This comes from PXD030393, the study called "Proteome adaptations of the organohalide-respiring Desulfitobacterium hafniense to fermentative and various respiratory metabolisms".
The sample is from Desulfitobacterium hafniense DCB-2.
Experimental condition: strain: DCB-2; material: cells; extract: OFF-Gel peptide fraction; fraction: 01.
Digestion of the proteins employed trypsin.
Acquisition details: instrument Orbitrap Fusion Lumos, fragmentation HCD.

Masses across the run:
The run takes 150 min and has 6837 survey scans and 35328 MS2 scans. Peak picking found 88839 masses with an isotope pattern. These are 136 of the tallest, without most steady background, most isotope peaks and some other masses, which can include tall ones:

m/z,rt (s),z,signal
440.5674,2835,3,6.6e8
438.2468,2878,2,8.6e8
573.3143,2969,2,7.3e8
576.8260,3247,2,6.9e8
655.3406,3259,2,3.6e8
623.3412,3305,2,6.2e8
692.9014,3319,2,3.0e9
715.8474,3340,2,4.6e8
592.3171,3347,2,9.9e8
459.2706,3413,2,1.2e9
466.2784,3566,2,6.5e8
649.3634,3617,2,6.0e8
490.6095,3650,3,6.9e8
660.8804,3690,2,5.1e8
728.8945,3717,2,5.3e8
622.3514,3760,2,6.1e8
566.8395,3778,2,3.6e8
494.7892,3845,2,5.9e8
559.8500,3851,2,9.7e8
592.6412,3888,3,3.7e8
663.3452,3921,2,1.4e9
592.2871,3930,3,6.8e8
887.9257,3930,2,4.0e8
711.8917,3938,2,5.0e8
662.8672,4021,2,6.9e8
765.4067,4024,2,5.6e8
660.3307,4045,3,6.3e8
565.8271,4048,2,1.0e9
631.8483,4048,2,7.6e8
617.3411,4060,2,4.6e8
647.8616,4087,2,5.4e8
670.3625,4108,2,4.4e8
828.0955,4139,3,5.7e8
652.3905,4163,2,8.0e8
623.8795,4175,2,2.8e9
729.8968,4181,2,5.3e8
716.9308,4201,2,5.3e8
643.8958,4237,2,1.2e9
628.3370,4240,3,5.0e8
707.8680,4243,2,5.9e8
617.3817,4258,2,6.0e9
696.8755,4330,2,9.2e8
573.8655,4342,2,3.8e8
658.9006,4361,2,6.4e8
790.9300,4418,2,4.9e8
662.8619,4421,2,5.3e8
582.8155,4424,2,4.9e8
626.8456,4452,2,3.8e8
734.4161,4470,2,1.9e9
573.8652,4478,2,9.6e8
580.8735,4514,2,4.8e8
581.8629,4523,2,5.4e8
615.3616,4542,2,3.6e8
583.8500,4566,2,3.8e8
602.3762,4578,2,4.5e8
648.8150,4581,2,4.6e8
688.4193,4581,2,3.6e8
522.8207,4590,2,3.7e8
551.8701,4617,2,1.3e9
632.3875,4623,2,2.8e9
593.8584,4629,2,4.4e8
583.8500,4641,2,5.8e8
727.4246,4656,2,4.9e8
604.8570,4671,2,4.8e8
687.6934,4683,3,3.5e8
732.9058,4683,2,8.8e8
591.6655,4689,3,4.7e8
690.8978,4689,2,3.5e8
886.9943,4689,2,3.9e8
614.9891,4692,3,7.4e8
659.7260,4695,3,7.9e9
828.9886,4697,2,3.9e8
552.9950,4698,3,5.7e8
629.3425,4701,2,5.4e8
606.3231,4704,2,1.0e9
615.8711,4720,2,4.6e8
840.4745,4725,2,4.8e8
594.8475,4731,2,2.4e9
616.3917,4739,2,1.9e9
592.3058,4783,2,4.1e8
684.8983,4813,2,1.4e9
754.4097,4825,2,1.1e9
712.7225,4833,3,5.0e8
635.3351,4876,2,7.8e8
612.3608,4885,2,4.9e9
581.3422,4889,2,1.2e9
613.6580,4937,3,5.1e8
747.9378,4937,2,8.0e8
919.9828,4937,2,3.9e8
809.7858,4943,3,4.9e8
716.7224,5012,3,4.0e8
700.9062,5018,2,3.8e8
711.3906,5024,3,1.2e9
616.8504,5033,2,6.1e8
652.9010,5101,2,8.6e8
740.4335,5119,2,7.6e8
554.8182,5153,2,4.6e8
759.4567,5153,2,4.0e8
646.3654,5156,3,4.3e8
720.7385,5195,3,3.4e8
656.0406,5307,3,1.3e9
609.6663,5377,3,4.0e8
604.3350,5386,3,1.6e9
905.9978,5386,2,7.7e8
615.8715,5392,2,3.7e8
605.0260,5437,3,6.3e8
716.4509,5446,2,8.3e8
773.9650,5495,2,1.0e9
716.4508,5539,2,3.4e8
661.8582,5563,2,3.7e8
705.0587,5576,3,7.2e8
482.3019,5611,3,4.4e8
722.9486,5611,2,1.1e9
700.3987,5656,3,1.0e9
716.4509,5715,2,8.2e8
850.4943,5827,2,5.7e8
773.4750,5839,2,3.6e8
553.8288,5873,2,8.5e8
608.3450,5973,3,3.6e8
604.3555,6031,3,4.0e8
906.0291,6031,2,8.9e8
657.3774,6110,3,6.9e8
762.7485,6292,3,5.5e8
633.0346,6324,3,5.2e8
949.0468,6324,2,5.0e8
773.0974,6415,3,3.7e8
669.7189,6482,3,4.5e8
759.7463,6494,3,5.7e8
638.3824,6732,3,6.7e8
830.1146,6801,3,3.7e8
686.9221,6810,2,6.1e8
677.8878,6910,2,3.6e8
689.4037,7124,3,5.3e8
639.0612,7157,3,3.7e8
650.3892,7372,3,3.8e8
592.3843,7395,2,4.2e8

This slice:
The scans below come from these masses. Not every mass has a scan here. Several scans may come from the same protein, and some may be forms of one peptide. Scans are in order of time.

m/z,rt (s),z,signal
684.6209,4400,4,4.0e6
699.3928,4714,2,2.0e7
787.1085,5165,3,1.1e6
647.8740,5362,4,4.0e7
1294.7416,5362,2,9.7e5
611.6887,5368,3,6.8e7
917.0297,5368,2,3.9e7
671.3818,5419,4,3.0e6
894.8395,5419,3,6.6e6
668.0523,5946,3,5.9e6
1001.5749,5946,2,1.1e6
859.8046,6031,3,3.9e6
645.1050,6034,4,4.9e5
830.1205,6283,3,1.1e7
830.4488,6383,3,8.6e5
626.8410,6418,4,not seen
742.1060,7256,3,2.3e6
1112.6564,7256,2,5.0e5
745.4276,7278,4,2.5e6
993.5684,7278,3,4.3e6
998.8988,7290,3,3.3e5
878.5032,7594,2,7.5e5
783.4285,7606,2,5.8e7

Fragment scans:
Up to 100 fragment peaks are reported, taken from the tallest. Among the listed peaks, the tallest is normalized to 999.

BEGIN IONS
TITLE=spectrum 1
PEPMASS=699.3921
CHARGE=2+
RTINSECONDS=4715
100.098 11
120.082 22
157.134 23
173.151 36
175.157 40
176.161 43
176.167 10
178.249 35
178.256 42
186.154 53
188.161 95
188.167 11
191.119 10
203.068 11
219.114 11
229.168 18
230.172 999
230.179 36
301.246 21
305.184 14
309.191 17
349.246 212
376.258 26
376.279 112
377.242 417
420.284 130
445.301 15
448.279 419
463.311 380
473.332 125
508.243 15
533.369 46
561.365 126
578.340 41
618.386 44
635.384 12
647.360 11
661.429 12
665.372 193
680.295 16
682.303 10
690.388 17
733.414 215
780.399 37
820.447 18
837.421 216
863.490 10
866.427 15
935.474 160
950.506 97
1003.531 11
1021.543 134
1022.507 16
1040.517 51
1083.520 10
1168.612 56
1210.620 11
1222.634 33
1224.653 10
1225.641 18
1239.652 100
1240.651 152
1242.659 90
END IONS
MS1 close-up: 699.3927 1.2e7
Top candidate: [TMT6plex]-FAIGDSDSK[TMT6plex] (confidence 99%)
Source protein: FAD linked oxidase domain protein (Dhaf_4383, B8FVI6)
Interpreted peaks: 120.082: imm(F) | 203.068: internal DS | 230.172: tag ion | 349.246: a1 | 376.279: y1 | 377.242: b1 | 420.284: a2 | 445.301: y2-H2O | 448.279: b2 | 463.311: y2 | 533.369: a3 | 561.365: b3 | 578.340: y3 | 618.386: b4 | 647.360: y4-H2O | 665.372: y4 | 690.388: precursor-H2O 2+ | 733.414: b5 | 780.399: y5 | 820.447: b6 | 837.421: y6 | 935.474: b7 | 950.506: y7 | 1003.531: y8-H2O | 1021.543: y8 | 1022.507: b8

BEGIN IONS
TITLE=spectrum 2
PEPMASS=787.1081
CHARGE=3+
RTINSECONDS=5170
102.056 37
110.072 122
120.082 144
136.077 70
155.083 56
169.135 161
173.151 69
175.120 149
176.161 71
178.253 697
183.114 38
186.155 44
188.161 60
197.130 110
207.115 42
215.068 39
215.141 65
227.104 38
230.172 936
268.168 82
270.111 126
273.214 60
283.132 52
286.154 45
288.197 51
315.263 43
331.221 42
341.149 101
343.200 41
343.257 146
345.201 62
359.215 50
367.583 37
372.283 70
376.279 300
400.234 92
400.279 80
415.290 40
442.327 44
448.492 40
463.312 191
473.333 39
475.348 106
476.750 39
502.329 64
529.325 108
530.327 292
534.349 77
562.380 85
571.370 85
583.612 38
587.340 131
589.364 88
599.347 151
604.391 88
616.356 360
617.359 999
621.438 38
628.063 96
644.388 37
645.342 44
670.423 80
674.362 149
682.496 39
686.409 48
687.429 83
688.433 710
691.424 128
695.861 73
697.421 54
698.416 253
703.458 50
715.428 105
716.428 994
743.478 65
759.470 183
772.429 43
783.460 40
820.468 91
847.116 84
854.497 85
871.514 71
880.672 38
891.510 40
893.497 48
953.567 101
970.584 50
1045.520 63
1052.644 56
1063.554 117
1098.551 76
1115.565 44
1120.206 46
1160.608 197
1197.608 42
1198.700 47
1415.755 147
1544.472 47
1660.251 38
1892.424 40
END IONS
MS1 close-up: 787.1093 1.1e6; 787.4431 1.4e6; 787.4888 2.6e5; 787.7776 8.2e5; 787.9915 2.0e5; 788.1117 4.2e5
Top candidate: GDGK[TMT6plex]PVAVVFPGDAEEVSK[TMT6plex] (confidence 90%)
Source protein: FAD linked oxidase domain protein (Dhaf_4383, B8FVI6)
Interpreted peaks: 102.056: imm(E) | 120.082: imm(F) | 230.172: tag ion | 376.279: y1 | 463.312: y2 | 562.380: y3 | 587.340: b4 | 645.342: y10-H2O 2+ | 691.424: y4 | 783.460: b6 | 820.468: y5 | 854.497: b7 | 891.510: y6 | 953.567: b8 | 1052.644: b9 | 1063.554: y8 | 1160.608: y9

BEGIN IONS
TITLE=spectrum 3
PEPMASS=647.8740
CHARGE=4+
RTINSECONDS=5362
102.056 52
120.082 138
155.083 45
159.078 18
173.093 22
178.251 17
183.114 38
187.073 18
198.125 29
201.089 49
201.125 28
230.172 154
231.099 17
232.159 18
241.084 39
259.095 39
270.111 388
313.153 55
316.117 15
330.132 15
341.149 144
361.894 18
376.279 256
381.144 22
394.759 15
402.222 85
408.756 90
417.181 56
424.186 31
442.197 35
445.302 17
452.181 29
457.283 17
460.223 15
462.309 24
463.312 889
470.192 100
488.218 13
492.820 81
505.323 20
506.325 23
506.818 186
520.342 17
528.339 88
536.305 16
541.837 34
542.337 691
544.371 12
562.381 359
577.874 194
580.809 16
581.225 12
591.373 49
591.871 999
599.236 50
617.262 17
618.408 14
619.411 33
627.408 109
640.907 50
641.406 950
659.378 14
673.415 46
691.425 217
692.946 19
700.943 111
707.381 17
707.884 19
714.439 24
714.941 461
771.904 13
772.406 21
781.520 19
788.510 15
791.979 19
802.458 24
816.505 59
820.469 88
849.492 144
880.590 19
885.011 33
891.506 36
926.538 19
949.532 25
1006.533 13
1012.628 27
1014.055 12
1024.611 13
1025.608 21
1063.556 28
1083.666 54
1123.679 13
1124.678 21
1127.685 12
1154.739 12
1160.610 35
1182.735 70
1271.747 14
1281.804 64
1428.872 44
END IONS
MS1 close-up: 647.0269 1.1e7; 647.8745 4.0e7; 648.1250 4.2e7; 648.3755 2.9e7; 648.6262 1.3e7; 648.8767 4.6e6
Compared with scan 2, this peptide measures about 229.16 Da heavier. The peaks in common include that scan's y1, y2, y3, y4, y5, y6, y8 and y9. Shifted by that mass: that scan's b4 to 816.505, b6 to 1012.628, b7 to 1083.666, b8 to 1182.735, b9 to 1281.804.
Top candidate: [TMT6plex]-GDGK[TMT6plex]PVAVVFPGDAEEVSK[TMT6plex] (confidence 99%)
Source protein: FAD linked oxidase domain protein (Dhaf_4383, B8FVI6)
Interpreted peaks: 102.056: imm(E) | 120.082: imm(F) | 155.083: internal PG | 159.078: internal DA-CO | 173.093: internal AE-CO | 187.073: internal DA | 201.089: internal AE | 230.172: tag ion | 231.099: internal EE-CO | 232.159: y2 2+ | 241.084: internal EE-H2O | 259.095: internal EE | 270.111: internal PGD | 316.117: internal DAE | 330.132: internal AEE | 341.149: internal PGDA | 376.279: y1 | 402.222: b2 | 408.756: b4 2+ | 417.181: internal FPGD | 445.302: y2-H2O | 457.283: b5 2+ | 463.312: y2 | 470.192: internal PGDAE | 506.818: b6 2+ | 542.337: b7 2+ | 544.371: y3-H2O | 562.381: y3 | 580.809: y9 2+ | 591.871: b8 2+ | 599.236: internal PGDAEE | 641.406: b9 2+ | 673.415: y4-H2O | 691.425: y4 | 714.941: b10 2+ | 788.510: a4 | 791.979: b12 2+ | 802.458: y5-H2O | 816.505: b4 | 820.469: y5 | 849.492: b13 2+ | 885.011: b14 2+ | 891.506: y6 | 949.532: b15 2+ | 1006.533: y7 | 1012.628: b6 | 1014.055: b16 2+ | 1063.556: y8 | 1083.666: b7 | 1154.739: a8 | 1160.610: y9 | 1182.735: b8 | 1281.804: b9 | 1428.872: b10

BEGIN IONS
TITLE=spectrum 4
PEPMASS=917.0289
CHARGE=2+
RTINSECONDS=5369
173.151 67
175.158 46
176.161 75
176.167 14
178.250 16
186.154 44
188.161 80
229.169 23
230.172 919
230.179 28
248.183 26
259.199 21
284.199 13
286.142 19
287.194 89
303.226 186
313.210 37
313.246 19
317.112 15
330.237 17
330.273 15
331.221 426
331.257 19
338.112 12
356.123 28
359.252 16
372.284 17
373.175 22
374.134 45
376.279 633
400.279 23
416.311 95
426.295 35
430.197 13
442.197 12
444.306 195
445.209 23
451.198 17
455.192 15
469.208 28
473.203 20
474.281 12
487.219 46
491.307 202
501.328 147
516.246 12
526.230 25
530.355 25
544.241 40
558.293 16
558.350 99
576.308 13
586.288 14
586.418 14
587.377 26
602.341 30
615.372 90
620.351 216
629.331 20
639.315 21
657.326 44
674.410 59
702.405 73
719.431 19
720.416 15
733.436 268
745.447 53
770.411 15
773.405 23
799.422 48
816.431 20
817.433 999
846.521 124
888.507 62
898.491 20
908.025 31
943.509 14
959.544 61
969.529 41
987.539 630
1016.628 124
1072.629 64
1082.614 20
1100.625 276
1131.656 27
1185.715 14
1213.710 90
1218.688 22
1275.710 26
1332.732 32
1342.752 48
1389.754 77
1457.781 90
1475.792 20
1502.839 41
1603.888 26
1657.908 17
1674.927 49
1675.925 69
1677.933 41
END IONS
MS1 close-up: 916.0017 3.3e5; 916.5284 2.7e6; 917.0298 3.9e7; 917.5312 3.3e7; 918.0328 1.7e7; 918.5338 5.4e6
Top candidate: [TMT6plex]-TLGGGSDVAIIEDK[TMT6plex] (confidence 99%)
Source protein: FAD linked oxidase domain protein (Dhaf_4383, B8FVI6)
Interpreted peaks: 230.172: tag ion | 284.199: internal VAI | 286.142: internal DVA | 303.226: a1 | 317.112: internal GGSD | 331.221: b1 | 359.252: y1-NH3 | 373.175: internal SDVA | 376.279: y1 | 416.311: a2 | 426.295: b2-H2O | 444.306: b2 | 474.281: y2-NH3 | 491.307: y2 | 501.328: b3 | 530.355: a4 | 558.350: b4 | 587.377: a5 | 602.341: y3-H2O | 615.372: b5 | 620.351: y3 | 674.410: a6 | 702.405: b6 | 733.436: y4 | 799.422: b7-H2O | 817.433: b7 | 846.521: y5 | 898.491: b8-H2O | 908.025: precursor-H2O 2+ | 959.544: a9 | 969.529: b9-H2O | 987.539: b9 | 1016.628: y7 | 1072.629: a10 | 1082.614: b10-H2O | 1100.625: b10 | 1131.656: y8 | 1185.715: a11 | 1213.710: b11 | 1218.688: y9 | 1275.710: y10 | 1332.732: y11 | 1342.752: b12 | 1389.754: y12 | 1457.781: b13 | 1502.839: y13

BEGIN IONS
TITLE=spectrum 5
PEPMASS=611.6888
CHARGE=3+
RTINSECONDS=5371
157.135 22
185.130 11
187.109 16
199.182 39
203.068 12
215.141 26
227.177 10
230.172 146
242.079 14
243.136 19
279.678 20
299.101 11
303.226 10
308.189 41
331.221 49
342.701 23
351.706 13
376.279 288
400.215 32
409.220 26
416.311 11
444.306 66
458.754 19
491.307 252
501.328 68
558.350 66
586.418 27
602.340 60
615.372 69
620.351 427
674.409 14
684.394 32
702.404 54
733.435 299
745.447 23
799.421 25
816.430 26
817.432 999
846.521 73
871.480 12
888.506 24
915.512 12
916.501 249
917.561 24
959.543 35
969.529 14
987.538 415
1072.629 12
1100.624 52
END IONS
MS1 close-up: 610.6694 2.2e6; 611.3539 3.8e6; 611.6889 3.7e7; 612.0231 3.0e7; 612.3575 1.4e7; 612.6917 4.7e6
Same neutral mass as scan 4, at another charge and at about the same time. Shared peaks include scan 4's b7, b9, b10, y1, y2, y3, y4 and y5.
Top candidate: [TMT6plex]-TLGGGSDVAIIEDK[TMT6plex] (confidence 99%)
Source protein: FAD linked oxidase domain protein (Dhaf_4383, B8FVI6)
Interpreted peaks: 157.135: internal AI-CO | 185.130: internal AI | 199.182: internal II-CO | 203.068: internal SD | 215.141: internal IE-CO | 227.177: internal II | 230.172: tag ion | 243.136: internal IE | 303.226: a1 | 331.221: b1 | 376.279: y1 | 416.311: a2 | 444.306: b2 | 491.307: y2 | 501.328: b3 | 558.350: b4 | 602.340: y3-H2O | 615.372: b5 | 620.351: y3 | 674.409: a6 | 684.394: b6-H2O | 702.404: b6 | 733.435: y4 | 799.421: b7-H2O | 817.432: b7 | 846.521: y5 | 888.506: a8 | 916.501: b8 | 917.561: y6 | 959.543: a9 | 969.529: b9-H2O | 987.538: b9 | 1072.629: a10 | 1100.624: b10

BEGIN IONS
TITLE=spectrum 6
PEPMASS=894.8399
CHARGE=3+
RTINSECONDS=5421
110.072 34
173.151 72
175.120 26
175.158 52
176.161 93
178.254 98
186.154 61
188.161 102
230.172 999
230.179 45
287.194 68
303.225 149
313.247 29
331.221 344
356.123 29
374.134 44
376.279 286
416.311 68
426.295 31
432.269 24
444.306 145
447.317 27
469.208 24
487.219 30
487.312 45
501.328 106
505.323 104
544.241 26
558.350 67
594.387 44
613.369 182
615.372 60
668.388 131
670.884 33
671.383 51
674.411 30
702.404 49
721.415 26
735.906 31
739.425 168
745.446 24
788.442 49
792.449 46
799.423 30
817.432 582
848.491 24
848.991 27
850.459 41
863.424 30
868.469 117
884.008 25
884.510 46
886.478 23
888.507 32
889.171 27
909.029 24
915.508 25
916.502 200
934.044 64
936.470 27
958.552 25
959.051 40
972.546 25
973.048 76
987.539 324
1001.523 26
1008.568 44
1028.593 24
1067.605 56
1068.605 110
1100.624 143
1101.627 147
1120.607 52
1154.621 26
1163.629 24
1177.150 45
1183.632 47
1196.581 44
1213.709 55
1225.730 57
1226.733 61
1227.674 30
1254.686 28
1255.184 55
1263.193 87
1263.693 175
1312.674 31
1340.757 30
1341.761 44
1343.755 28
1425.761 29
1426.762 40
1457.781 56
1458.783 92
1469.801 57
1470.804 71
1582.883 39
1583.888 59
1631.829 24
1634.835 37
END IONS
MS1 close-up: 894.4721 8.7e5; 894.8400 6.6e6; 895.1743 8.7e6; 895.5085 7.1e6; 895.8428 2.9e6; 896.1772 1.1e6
Against scan 5, the neutral mass is about 849.45 Da heavier. Shared peaks include scan 5's b4, b5, b6, b7, b8, b9, b10 and y1. Moved by the same mass: that scan's y2 to 1340.757 (y7 here), y3 to 1469.801 (y8 here), y4 to 1582.883 (y9 here).
Top candidate: [TMT6plex]-TLGGGSDVAIIEDK[TMT6plex]EAYEK[TMT6plex] (confidence 99%)
Source protein: FAD linked oxidase domain protein (Dhaf_4383, B8FVI6)
Interpreted peaks: 230.172: tag ion | 303.225: a1 | 331.221: b1 | 376.279: y1 | 416.311: a2 | 426.295: b2-H2O | 444.306: b2 | 487.312: y2-H2O | 501.328: b3 | 505.323: y2 | 558.350: b4 | 613.369: y6 2+ | 615.372: b5 | 668.388: y3 | 670.884: y7 2+ | 671.383: y7 2+ 13C | 674.411: a6 | 702.404: b6 | 721.415: y4-H2O | 739.425: y4 | 799.423: b7-H2O | 817.432: b7 | 848.491: y10 2+ | 848.991: y10 2+ 13C | 850.459: y5-H2O | 868.469: y5 | 884.008: y11 2+ | 884.510: y11 2+ 13C | 888.507: a8 | 889.171: precursor-NH3 3+ | 916.502: b8 | 972.546: b15 2+ | 987.539: b9 | 1100.624: b10 | 1101.627: b10 13C | 1213.709: b11 | 1225.730: y6 | 1226.733: y6 13C | 1340.757: y7 | 1341.761: precursor 2+ | 1457.781: b13 | 1458.783: b13 13C | 1469.801: y8 | 1470.804: y8 13C | 1582.883: y9 | 1583.888: y9 13C

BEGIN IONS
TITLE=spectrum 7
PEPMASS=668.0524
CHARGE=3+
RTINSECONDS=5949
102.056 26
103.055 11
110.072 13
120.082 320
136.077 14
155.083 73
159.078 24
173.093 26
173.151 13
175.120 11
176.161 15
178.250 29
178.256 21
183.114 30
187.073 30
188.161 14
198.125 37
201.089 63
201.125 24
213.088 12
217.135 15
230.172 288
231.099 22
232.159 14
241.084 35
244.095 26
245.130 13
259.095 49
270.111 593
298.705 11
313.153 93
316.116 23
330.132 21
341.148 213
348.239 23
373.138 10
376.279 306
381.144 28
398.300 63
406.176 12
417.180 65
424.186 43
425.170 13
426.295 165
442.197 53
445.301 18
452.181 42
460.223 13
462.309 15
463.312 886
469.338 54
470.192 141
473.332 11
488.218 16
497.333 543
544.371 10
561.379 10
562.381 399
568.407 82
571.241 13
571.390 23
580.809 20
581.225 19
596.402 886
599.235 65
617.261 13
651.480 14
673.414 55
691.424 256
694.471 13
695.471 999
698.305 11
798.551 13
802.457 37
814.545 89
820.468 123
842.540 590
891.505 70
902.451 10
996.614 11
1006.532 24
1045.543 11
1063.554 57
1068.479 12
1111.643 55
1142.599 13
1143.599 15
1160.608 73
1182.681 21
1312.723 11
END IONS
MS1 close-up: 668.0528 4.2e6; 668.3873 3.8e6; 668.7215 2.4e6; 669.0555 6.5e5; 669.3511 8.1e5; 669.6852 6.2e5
Against scan 2, the neutral mass is about 357.17 Da lighter. The peaks in common include scan 2's y1, y2, y3, y4, y5, y6, y8 and y9. Moved by the same mass: scan 2's b6 to 426.295 (b2 here), b7 to 497.333 (b3 here), b8 to 596.402 (b4 here), b9 to 695.471 (b5 here).
Top candidate: [TMT6plex]-PVAVVFPGDAEEVSK[TMT6plex] (confidence 99%)
Source protein: FAD linked oxidase domain protein (Dhaf_4383, B8FVI6)
Interpreted peaks: 102.056: imm(E) | 120.082: imm(F) | 155.083: internal PG | 159.078: internal DA-CO | 173.093: internal AE-CO | 187.073: internal DA | 201.089: internal AE | 217.135: internal FP-CO | 230.172: tag ion | 231.099: internal EE-CO | 232.159: y2 2+ | 241.084: internal EE-H2O | 244.095: internal GDA | 245.130: internal FP | 259.095: internal EE | 270.111: internal PGD | 316.116: internal DAE | 330.132: internal AEE | 341.148: internal PGDA | 373.138: internal GDAE | 376.279: y1 | 398.300: a2 | 417.180: internal FPGD | 426.295: b2 | 445.301: y2-H2O | 463.312: y2 | 469.338: a3 | 470.192: internal PGDAE | 497.333: b3 | 544.371: y3-H2O | 562.381: y3 | 568.407: a4 | 580.809: y9 2+ | 596.402: b4 | 599.235: internal PGDAEE | 673.414: y4-H2O | 691.424: y4 | 695.471: b5 | 802.457: y5-H2O | 814.545: a6 | 820.468: y5 | 842.540: b6 | 891.505: y6 | 996.614: b8 | 1006.532: y7 | 1045.543: y8-H2O | 1063.554: y8 | 1111.643: b9 | 1142.599: y9-H2O | 1143.599: y9-H2O 13C | 1160.608: y9 | 1182.681: b10

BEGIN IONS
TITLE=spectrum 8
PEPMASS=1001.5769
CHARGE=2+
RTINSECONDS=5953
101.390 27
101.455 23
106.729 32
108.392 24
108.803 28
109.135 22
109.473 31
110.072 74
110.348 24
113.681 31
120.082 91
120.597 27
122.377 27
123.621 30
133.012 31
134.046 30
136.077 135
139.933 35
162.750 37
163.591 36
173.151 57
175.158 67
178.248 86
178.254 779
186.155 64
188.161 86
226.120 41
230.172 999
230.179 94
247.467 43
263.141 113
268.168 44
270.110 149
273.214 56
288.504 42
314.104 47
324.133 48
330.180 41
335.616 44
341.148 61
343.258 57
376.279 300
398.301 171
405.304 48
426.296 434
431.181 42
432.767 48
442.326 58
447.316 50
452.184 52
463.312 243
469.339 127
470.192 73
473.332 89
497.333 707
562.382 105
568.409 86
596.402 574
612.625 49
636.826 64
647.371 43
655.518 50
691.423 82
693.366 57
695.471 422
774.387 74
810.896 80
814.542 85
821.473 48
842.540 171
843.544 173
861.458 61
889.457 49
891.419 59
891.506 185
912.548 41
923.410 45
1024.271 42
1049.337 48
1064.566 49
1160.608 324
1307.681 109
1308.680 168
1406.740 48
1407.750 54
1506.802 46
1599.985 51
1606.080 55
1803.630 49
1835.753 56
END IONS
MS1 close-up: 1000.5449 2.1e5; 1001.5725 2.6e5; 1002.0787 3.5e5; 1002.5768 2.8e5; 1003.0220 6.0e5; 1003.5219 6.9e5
Same neutral mass as scan 7, in a different charge state and at about the same time. The peaks in common include scan 7's b5, b6, y1, y2, y3, y4, y6 and y9.
Top candidate: [TMT6plex]-PVAVVFPGDAEEVSK[TMT6plex] (confidence 99%)
Source protein: FAD linked oxidase domain protein (Dhaf_4383, B8FVI6)
Interpreted peaks: 120.082: imm(F) | 230.172: tag ion | 270.110: internal PGD | 341.148: internal PGDA | 376.279: y1 | 398.301: a2 | 426.296: b2 | 463.312: y2 | 469.339: a3 | 470.192: internal PGDAE | 497.333: b3 | 562.382: y3 | 568.409: a4 | 596.402: b4 | 691.423: y4 | 695.471: b5 | 814.542: a6 | 842.540: b6 | 843.544: b6 13C | 891.506: y6 | 1160.608: y9 | 1307.681: y10 | 1308.680: y10 13C | 1406.740: y11 | 1407.750: y11 13C

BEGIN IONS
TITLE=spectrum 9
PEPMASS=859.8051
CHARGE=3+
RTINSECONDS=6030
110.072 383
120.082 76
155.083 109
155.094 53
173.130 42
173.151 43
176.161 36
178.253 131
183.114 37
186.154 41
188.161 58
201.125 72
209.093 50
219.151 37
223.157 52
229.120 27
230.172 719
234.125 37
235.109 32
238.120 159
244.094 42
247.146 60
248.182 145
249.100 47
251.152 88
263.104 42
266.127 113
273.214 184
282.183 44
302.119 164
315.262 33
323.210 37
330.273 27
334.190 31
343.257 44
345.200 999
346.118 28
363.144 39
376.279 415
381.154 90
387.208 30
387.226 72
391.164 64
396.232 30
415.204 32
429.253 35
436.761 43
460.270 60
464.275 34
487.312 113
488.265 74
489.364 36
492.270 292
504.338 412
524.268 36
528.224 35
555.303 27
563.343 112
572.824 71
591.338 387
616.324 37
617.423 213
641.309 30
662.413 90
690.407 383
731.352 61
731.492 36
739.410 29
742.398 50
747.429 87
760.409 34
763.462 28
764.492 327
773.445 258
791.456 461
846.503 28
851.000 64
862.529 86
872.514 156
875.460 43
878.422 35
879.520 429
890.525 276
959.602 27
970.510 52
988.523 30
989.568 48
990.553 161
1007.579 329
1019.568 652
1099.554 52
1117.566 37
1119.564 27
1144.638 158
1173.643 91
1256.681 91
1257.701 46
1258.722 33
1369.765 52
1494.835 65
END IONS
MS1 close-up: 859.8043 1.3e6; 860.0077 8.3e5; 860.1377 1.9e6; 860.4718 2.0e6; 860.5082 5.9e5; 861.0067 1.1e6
Top candidate: [TMT6plex]-N[Deamidated]FVVTVEPGM[Oxidation]LHQDFIQK[TMT6plex] (confidence 85%); [TMT6plex]-N[Deamidated]FVVTVEP[Oxidation]GMLHQDFIQK[TMT6plex] (confidence 10%)
Source protein: FAD linked oxidase domain protein (Dhaf_4383, B8FVI6)
Interpreted peaks for the leading candidate: 110.072: imm(H) | 120.082: imm(F) | 155.083: internal PG | 173.130: internal VT-CO | 183.114: internal VT-H2O | 201.125: internal VT | 219.151: internal FV-CO | 223.157: internal LH-CO | 229.120: internal VE | 230.172: tag ion | 235.109: internal DF-CO | 244.094: internal QD | 247.146: internal FV | 251.152: internal LH | 263.104: internal DF | 266.127: internal HQ | 302.119: internal PGM[Oxidation] | 345.200: b1 | 376.279: y1 | 381.154: internal HQD | 391.164: internal QDF | 415.204: internal PGM[Oxidation]L | 464.275: a2 | 487.312: y2-NH3 | 492.270: b2 | 504.338: y2 | 528.224: internal HQDF | 563.343: a3 | 572.824: y7 2+ | 591.338: b3 | 617.423: y3 | 662.413: a4 | 690.407: b4 | 763.462: a5 | 764.492: y4 | 773.445: b5-H2O | 791.456: b5 | 862.529: a6 | 872.514: b6-H2O | 879.520: y5 | 890.525: b6 | 989.568: y6-H2O | 990.553: y6-NH3 | 1007.579: y6 | 1019.568: b7 | 1144.638: y7 | 1173.643: b9 | 1256.681: b10-CH4SO | 1369.765: b11-CH4SO | 1494.835: y11-CH4SO

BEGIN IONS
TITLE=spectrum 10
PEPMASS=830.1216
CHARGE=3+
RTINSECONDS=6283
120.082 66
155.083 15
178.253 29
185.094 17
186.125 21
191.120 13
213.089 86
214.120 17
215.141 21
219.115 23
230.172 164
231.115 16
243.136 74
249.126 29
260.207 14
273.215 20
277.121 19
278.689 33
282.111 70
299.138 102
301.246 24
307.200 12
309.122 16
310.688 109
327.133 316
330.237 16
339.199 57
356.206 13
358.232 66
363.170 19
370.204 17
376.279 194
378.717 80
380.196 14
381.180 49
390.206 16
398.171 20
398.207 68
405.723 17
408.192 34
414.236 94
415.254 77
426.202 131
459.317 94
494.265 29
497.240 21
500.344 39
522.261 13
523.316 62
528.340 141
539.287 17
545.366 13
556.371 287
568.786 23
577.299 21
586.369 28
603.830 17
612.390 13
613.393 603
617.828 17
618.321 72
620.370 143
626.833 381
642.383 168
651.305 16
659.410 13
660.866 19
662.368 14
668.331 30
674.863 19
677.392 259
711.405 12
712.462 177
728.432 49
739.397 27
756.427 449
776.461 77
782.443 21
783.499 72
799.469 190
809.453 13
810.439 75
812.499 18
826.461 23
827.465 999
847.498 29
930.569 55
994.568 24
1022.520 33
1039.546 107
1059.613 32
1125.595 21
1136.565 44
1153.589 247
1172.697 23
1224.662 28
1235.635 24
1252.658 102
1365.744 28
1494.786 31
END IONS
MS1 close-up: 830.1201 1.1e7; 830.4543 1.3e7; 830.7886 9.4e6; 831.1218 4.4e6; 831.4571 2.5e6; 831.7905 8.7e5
Top candidate: [TMT6plex]-QGLNNAPDNVLEFAVGPM[Oxidation]K[TMT6plex] (confidence 99%)
Source protein: FAD linked oxidase domain protein (Dhaf_4383, B8FVI6)
Interpreted peaks: 120.082: imm(F) | 155.083: internal GP | 185.094: internal PD-CO | 186.125: internal NV-CO | 191.120: internal FA-CO | 213.089: internal PD | 214.120: internal NV | 215.141: internal LE-CO | 219.115: internal FA | 230.172: tag ion | 243.136: internal LE | 249.126: internal EF-CO | 277.121: internal EF | 278.689: y3-CH4SO 2+ | 307.200: y4-CH4SO 2+ | 310.688: y3 2+ | 327.133: internal PDN | 330.237: a1 | 339.199: y4 2+ | 358.232: b1 | 376.279: y1 | 390.206: internal LEF | 398.171: internal NAPD | 415.254: b2 | 426.202: internal PDNV | 459.317: y2-CH4SO | 500.344: a3 | 523.316: y2 | 528.340: b3 | 539.287: internal PDNVL | 556.371: y3-CH4SO | 613.393: y4-CH4SO | 620.370: y3 | 642.383: b4 | 668.331: internal PDNVLE | 677.392: y4 | 712.462: y5-CH4SO | 728.432: a5 | 739.397: b5-NH3 | 756.427: b5 | 776.461: y5 | 783.499: y6-CH4SO | 799.469: a6 | 809.453: b6-H2O | 810.439: b6-NH3 | 827.465: b6 | 847.498: y6 | 930.569: y7-CH4SO | 994.568: y7 | 1022.520: b8-NH3 | 1039.546: b8 | 1059.613: y8-CH4SO | 1125.595: a9 | 1136.565: b9-NH3 | 1153.589: b9 | 1172.697: y9-CH4SO | 1224.662: a10 | 1235.635: b10-NH3 | 1252.658: b10 | 1365.744: b11 | 1494.786: b12

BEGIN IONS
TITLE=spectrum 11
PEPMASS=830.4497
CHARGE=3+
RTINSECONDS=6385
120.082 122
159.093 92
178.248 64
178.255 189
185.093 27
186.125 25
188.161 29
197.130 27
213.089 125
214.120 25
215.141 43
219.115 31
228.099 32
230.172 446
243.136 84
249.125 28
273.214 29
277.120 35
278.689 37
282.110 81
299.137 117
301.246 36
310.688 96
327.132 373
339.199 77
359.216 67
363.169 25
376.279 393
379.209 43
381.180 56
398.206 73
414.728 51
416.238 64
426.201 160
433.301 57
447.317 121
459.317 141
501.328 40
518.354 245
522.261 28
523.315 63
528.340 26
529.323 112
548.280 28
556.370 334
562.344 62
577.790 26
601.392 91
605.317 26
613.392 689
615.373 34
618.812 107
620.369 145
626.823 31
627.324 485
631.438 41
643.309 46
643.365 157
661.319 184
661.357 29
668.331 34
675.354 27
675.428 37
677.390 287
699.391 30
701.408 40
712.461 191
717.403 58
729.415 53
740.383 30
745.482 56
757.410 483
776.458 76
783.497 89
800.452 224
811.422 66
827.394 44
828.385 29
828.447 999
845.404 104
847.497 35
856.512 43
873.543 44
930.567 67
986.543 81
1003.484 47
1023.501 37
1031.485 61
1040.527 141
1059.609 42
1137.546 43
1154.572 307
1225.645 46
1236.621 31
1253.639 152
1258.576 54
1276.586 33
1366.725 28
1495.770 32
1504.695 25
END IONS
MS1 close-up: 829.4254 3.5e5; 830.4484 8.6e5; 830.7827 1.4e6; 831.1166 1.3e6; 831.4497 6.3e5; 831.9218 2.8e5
Compared with scan 10, the neutral mass is about 0.98 Da heavier. Shared peaks include scan 10's y1, y2, y3, y3 2+, y4, y4 2+, y5 and y6. Moved by the same mass: scan 10's b1 to 359.216, b2 to 416.238, b3 to 529.323, b4 to 643.365, b5 to 757.410.
Top candidate: [TMT6plex]-Q[Deamidated]GLNNAPDNVLEFAVGPM[Oxidation]K[TMT6plex] (confidence 98%)
Source protein: FAD linked oxidase domain protein (Dhaf_4383, B8FVI6)
Interpreted peaks: 120.082: imm(F) | 230.172: tag ion | 278.689: y3-CH4SO 2+ | 310.688: y3 2+ | 327.132: internal PDN | 339.199: y4 2+ | 359.216: b1 | 376.279: y1 | 416.238: b2 | 426.201: internal PDNV | 459.317: y2-CH4SO | 501.328: a3 | 523.315: y2 | 529.323: b3 | 556.370: y3-CH4SO | 613.392: y4-CH4SO | 615.373: a4 | 620.369: y3 | 643.365: b4 | 668.331: internal PDNVLE | 677.390: y4 | 712.461: y5-CH4SO | 729.415: a5 | 740.383: b5-NH3 | 757.410: b5 | 776.458: y5 | 783.497: y6-CH4SO | 800.452: a6 | 811.422: b6-NH3 | 828.447: b6 | 847.497: y6 | 930.567: y7-CH4SO | 1023.501: b8-NH3 | 1040.527: b8 | 1059.609: y8-CH4SO | 1137.546: b9-NH3 | 1154.572: b9 | 1225.645: a10 | 1236.621: b10-NH3 | 1253.639: b10 | 1366.725: b11 | 1495.770: b12

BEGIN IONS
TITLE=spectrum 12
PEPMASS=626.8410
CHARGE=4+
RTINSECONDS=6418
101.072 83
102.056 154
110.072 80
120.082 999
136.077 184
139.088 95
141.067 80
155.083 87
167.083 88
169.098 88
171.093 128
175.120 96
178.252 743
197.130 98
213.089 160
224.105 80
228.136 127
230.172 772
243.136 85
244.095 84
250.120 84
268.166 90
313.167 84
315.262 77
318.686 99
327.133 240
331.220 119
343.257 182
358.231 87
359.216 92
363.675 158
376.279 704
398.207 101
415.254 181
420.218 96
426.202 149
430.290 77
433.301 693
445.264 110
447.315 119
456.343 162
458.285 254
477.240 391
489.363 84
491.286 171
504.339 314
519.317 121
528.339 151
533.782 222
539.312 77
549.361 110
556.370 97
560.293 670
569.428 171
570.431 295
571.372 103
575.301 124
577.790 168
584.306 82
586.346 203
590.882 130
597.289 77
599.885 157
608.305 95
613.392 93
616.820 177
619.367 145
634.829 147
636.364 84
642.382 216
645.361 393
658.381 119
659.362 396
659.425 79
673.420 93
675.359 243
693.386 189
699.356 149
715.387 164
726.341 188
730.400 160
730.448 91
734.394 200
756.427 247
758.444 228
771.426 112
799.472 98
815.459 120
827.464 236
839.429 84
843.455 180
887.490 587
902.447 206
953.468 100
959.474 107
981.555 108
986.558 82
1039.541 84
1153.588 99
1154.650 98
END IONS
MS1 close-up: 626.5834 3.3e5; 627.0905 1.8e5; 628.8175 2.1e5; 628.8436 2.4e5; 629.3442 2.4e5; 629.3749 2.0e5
Relative to scan 10, the neutral mass is about 15.99 Da heavier. Shared peaks include that scan's b2, b3, b4, b5, b6, b8, b9 and y1. Moved by the same mass, divided by the ion's charge: scan 10's y2 to 539.312, y3 to 636.364, y3 2+ to 318.686, y4 to 693.386.
Top candidate: [TMT6plex]-QGLNNAPDNVLEFAVGPM[Dioxidation]K[TMT6plex] (confidence 90%)
Source protein: FAD linked oxidase domain protein (Dhaf_4383, B8FVI6)
Interpreted peaks: 101.072: imm(Q) | 102.056: imm(E) | 120.082: imm(F) | 230.172: tag ion | 318.686: y3 2+ | 358.231: b1 | 376.279: y1 | 415.254: b2 | 528.339: b3 | 539.312: y2 | 636.364: y3 | 642.382: b4 | 693.386: y4 | 756.427: b5 | 799.472: a6 | 827.464: b6 | 1039.541: b8 | 1153.588: b9

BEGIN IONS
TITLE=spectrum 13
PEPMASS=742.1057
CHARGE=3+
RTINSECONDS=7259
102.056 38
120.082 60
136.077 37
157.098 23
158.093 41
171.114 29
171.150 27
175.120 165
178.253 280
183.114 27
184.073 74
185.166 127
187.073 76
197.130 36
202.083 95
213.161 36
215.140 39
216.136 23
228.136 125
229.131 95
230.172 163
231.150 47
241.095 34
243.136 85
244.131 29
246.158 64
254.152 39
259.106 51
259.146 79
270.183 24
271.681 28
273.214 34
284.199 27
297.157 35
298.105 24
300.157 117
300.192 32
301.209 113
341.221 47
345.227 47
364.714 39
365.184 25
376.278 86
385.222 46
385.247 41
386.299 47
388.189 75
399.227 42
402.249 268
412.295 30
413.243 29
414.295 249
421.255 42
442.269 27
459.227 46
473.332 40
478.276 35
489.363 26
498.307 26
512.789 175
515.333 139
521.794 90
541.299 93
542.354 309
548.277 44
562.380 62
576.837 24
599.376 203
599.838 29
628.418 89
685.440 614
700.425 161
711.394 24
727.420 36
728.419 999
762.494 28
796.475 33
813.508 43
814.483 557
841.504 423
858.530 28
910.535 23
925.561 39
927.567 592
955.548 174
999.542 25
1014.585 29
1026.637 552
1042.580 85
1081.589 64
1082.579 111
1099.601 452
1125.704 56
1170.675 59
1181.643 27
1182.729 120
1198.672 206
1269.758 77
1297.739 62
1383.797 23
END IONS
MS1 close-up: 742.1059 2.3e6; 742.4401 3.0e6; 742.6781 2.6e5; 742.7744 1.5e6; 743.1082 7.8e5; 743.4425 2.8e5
Top candidate: [TMT6plex]-AIQGELNSGVVIEGLLGVAR (confidence 99%)
Source protein: FAD linked oxidase domain protein (Dhaf_4383, B8FVI6)
Interpreted peaks: 102.056: imm(E) | 157.098: internal GV | 158.093: y1-NH3 | 171.114: internal GL | 175.120: y1 | 184.073: internal NS-H2O | 185.166: internal VI-CO | 187.073: internal GE | 202.083: internal NS | 213.161: internal VI | 215.140: internal EL-CO | 228.136: internal LN | 229.131: y2-NH3 | 230.172: tag ion | 241.095: internal NSG-H2O | 243.136: internal EL | 244.131: internal SGV | 246.158: y2 | 259.106: internal NSG | 270.183: internal LGV | 273.214: a1 | 284.199: internal GLL | 300.157: internal GEL | 301.209: b1 | 341.221: internal GLLG | 345.227: y3 | 385.222: y4-NH3 | 386.299: a2 | 399.227: internal VIEG | 402.249: y4 | 413.243: internal IEGL | 414.295: b2 | 498.307: y5-NH3 | 515.333: y5 | 542.354: b3 | 599.376: b4 | 628.418: y6 | 685.440: y7 | 700.425: a5 | 711.394: b5-NH3 | 728.419: b5 | 796.475: y8-H2O | 813.508: a6 | 814.483: y8 | 841.504: b6 | 910.535: y9-NH3 | 927.567: y9 | 955.548: b7 | 1014.585: a8 | 1026.637: y10 | 1042.580: b8 | 1081.589: b9-H2O | 1082.579: b9-NH3 | 1099.601: b9 | 1125.704: y11 | 1170.675: a10 | 1181.643: b10-NH3 | 1182.729: y12 | 1198.672: b10 | 1269.758: y13 | 1297.739: b11 | 1383.797: y14

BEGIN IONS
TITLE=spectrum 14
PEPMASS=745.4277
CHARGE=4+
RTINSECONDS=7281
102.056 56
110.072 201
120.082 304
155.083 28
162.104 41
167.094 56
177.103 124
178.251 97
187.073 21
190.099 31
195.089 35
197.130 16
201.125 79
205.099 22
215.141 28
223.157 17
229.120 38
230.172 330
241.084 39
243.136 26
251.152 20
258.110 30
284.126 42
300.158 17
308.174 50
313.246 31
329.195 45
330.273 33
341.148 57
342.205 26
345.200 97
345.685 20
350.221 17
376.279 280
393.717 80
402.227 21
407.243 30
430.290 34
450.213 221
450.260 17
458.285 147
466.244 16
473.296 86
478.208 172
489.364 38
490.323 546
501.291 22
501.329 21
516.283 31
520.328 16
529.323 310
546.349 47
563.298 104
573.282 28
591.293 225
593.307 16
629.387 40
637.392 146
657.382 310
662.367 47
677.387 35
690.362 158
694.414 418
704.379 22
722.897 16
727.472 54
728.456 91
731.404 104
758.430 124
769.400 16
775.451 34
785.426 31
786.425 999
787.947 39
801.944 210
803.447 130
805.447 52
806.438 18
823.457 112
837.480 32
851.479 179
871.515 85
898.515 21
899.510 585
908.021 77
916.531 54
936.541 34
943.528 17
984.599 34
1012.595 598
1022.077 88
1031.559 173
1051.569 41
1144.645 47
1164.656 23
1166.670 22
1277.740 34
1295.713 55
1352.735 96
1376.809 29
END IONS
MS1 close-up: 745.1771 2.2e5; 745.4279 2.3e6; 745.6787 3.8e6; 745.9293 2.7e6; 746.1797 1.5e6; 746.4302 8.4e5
Top candidate: [TMT6plex]-DLAQEILPGEGHLVLIDLEGFNK[TMT6plex] (confidence 99%)
Source protein: FAD linked oxidase domain protein (Dhaf_4383, B8FVI6)
Interpreted peaks: 102.056: imm(E) | 110.072: imm(H) | 120.082: imm(F) | 155.083: internal PG | 167.094: internal GH-CO | 177.103: internal GF-CO | 187.073: internal GE | 195.089: internal GH | 201.125: internal ID-CO | 205.099: internal GF | 215.141: internal EI-CO | 223.157: internal HL-CO | 229.120: internal ID | 230.172: tag ion | 243.136: internal EI | 251.152: internal HL | 258.110: internal QE | 284.126: internal PGE | 300.158: internal LEG | 308.174: internal GHL | 341.148: internal PGEG | 342.205: internal LID | 345.200: b1 | 350.221: internal HLV | 376.279: y1 | 407.243: internal GHLV | 430.290: a2 | 458.285: b2 | 473.296: y2-NH3 | 478.208: internal PGEGH | 490.323: y2 | 501.329: a3 | 529.323: b3 | 591.293: internal PGEGHL | 629.387: a4 | 637.392: y3 | 657.382: b4 | 677.387: y4-NH3 | 694.414: y4 | 758.430: a5 | 769.400: b5-NH3 | 786.425: b5 | 801.944: b13 2+ | 805.447: y5-H2O | 806.438: y5-NH3 | 823.457: y5 | 851.479: b14 2+ | 871.515: a6 | 899.510: b6 | 908.021: b15 2+ | 936.541: y6 | 984.599: a7 | 1012.595: b7 | 1022.077: b17 2+ | 1051.569: y7 | 1164.656: y8 | 1166.670: b9 | 1277.740: y9 | 1295.713: b10 | 1352.735: b11 | 1376.809: y10

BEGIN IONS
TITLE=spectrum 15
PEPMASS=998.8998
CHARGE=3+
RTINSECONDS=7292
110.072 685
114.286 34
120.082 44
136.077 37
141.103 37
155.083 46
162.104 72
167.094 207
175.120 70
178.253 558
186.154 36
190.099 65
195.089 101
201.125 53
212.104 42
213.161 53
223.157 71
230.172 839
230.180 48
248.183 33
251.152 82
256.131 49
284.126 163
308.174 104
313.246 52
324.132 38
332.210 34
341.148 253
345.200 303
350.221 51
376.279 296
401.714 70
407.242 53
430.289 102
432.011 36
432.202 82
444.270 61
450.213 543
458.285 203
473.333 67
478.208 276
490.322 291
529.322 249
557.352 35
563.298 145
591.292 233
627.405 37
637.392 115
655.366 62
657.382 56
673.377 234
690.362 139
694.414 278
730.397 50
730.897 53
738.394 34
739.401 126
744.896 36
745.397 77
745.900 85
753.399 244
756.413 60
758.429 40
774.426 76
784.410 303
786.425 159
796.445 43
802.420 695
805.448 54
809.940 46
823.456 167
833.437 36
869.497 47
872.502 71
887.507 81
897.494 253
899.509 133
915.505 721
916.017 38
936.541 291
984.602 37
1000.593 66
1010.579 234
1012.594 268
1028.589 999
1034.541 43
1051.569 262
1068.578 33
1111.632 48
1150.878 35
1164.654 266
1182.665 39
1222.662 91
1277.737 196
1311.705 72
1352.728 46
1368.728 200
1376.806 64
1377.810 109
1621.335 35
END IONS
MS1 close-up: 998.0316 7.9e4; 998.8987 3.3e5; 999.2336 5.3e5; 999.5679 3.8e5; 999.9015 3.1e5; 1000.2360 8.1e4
Top candidate: no confident match

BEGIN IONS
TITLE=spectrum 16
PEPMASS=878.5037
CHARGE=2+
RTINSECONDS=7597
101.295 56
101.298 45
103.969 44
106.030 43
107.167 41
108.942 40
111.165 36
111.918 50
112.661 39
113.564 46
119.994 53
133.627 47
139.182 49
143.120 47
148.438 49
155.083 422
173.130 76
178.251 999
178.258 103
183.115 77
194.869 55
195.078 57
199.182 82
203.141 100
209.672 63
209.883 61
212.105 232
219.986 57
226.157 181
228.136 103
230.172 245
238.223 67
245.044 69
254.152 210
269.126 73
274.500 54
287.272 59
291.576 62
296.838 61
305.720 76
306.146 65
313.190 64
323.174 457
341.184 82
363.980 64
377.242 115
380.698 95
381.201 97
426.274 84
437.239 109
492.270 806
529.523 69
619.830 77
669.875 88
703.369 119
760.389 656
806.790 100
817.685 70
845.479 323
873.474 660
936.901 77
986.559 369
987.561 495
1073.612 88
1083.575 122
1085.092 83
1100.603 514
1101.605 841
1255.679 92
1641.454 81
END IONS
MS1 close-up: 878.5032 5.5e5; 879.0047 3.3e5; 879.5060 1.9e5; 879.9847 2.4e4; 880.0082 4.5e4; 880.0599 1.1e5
Top candidate: [TMT6plex]-FDPNGILNPGVSLLA (confidence 95%)
Source protein: FAD linked oxidase domain protein (Dhaf_4383, B8FVI6)
Interpreted peaks: 203.141: y2 | 230.172: tag ion | 254.152: internal PGV | 269.126: internal PNG | 341.184: internal PGVS | 377.242: b1 | 492.270: b2 | 703.369: b4 | 760.389: b5 | 845.479: a6 | 873.474: b6 | 986.559: b7 | 1083.575: b8-NH3 | 1100.603: b8

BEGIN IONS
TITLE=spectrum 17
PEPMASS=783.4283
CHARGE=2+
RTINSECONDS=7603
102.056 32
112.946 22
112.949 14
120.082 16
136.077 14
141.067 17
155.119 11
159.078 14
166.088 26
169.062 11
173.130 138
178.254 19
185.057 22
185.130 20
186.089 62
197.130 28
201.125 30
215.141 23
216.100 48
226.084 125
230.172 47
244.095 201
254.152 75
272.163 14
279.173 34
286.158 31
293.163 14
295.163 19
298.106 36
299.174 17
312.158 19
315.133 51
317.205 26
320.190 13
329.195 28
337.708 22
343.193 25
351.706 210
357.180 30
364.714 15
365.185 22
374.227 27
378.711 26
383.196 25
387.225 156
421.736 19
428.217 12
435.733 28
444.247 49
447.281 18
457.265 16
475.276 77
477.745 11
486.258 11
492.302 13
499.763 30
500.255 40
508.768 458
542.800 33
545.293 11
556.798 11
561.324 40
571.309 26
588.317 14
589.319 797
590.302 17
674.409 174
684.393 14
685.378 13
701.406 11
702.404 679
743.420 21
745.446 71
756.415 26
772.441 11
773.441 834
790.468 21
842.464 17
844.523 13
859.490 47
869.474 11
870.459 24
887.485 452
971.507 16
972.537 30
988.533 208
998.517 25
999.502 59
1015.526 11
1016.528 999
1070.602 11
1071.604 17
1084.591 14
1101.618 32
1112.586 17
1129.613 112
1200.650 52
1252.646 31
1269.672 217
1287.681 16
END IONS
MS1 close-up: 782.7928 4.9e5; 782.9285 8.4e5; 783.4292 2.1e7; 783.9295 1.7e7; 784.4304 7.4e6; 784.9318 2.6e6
Top candidate: [TMT6plex]-SGTNLANEIASIF (confidence 99%)
Source protein: FAD linked oxidase domain protein (Dhaf_4383, B8FVI6)
Interpreted peaks: 102.056: imm(E) | 120.082: imm(F) | 141.067: internal GT-H2O | 159.078: internal GT | 166.088: y1 | 173.130: internal SI-CO | 185.130: internal LA | 186.089: internal AN | 201.125: internal SI | 216.100: internal TN | 226.084: internal NE-H2O | 230.172: tag ion | 244.095: internal NE | 254.152: internal IAS-H2O | 272.163: internal IAS | 279.173: y2 | 299.174: internal NLA | 315.133: internal ANE | 317.205: b1 | 357.180: internal NEI | 374.227: b2 | 428.217: internal LANE | 447.281: a3 | 457.265: b3-H2O | 475.276: b3 | 561.324: a4 | 571.309: b4-H2O | 589.319: b4 | 674.409: a5 | 684.393: b5-H2O | 685.378: b5-NH3 | 702.404: b5 | 745.446: a6 | 756.415: b6-NH3 | 773.441: b6 | 859.490: a7 | 869.474: b7-H2O | 870.459: b7-NH3 | 887.485: b7 | 988.533: a8 | 998.517: b8-H2O | 999.502: b8-NH3 | 1016.528: b8 | 1101.618: a9 | 1112.586: b9-NH3 | 1129.613: b9 | 1200.650: b10 | 1269.672: b11-H2O | 1287.681: b11

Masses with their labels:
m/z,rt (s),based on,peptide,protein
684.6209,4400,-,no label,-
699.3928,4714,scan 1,[TMT6plex]-FAIGDSDSK[TMT6plex],FAD linked oxidase domain protein (B8FVI6)
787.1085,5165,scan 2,GDGK[TMT6plex]PVAVVFPGDAEEVSK[TMT6plex],FAD linked oxidase domain protein (B8FVI6)
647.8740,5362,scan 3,[TMT6plex]-GDGK[TMT6plex]PVAVVFPGDAEEVSK[TMT6plex],FAD linked oxidase domain protein (B8FVI6)
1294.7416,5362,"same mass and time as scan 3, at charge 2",[TMT6plex]-GDGK[TMT6plex]PVAVVFPGDAEEVSK[TMT6plex],FAD linked oxidase domain protein (B8FVI6)
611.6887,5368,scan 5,[TMT6plex]-TLGGGSDVAIIEDK[TMT6plex],FAD linked oxidase domain protein (B8FVI6)
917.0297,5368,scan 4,[TMT6plex]-TLGGGSDVAIIEDK[TMT6plex],FAD linked oxidase domain protein (B8FVI6)
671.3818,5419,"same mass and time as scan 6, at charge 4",[TMT6plex]-TLGGGSDVAIIEDK[TMT6plex]EAYEK[TMT6plex],FAD linked oxidase domain protein (B8FVI6)
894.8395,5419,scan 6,[TMT6plex]-TLGGGSDVAIIEDK[TMT6plex]EAYEK[TMT6plex],FAD linked oxidase domain protein (B8FVI6)
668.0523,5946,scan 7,[TMT6plex]-PVAVVFPGDAEEVSK[TMT6plex],FAD linked oxidase domain protein (B8FVI6)
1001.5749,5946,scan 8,[TMT6plex]-PVAVVFPGDAEEVSK[TMT6plex],FAD linked oxidase domain protein (B8FVI6)
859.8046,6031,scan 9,[TMT6plex]-N[Deamidated]FVVTVEPGM[Oxidation]LHQDFIQK[TMT6plex] (site uncertain),FAD linked oxidase domain protein (B8FVI6)
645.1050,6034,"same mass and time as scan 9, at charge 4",[TMT6plex]-N[Deamidated]FVVTVEPGM[Oxidation]LHQDFIQK[TMT6plex] (site uncertain),FAD linked oxidase domain protein (B8FVI6)
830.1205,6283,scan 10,[TMT6plex]-QGLNNAPDNVLEFAVGPM[Oxidation]K[TMT6plex],FAD linked oxidase domain protein (B8FVI6)
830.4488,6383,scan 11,[TMT6plex]-Q[Deamidated]GLNNAPDNVLEFAVGPM[Oxidation]K[TMT6plex],FAD linked oxidase domain protein (B8FVI6)
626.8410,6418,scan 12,[TMT6plex]-QGLNNAPDNVLEFAVGPM[Dioxidation]K[TMT6plex],FAD linked oxidase domain protein (B8FVI6)
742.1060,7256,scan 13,[TMT6plex]-AIQGELNSGVVIEGLLGVAR,FAD linked oxidase domain protein (B8FVI6)
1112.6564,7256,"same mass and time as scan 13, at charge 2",[TMT6plex]-AIQGELNSGVVIEGLLGVAR,FAD linked oxidase domain protein (B8FVI6)
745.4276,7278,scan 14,[TMT6plex]-DLAQEILPGEGHLVLIDLEGFNK[TMT6plex],FAD linked oxidase domain protein (B8FVI6)
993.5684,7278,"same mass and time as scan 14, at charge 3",[TMT6plex]-DLAQEILPGEGHLVLIDLEGFNK[TMT6plex],FAD linked oxidase domain protein (B8FVI6)
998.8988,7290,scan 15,no label,-
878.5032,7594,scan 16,[TMT6plex]-FDPNGILNPGVSLLA,FAD linked oxidase domain protein (B8FVI6)
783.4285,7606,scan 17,[TMT6plex]-SGTNLANEIASIF,FAD linked oxidase domain protein (B8FVI6)

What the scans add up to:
- Scans 1, 2, 3, 4, 5, 6, 7, 8, 9, 10, 11, 12, 13, 14, 16 and 17: 11 peptides of FAD linked oxidase domain protein (Dhaf_4383, B8FVI6). These scans cover residues 30-48, 93-110, 134-142, 245-299, 309-327, 337-356 and 416-430 of its 430 residues.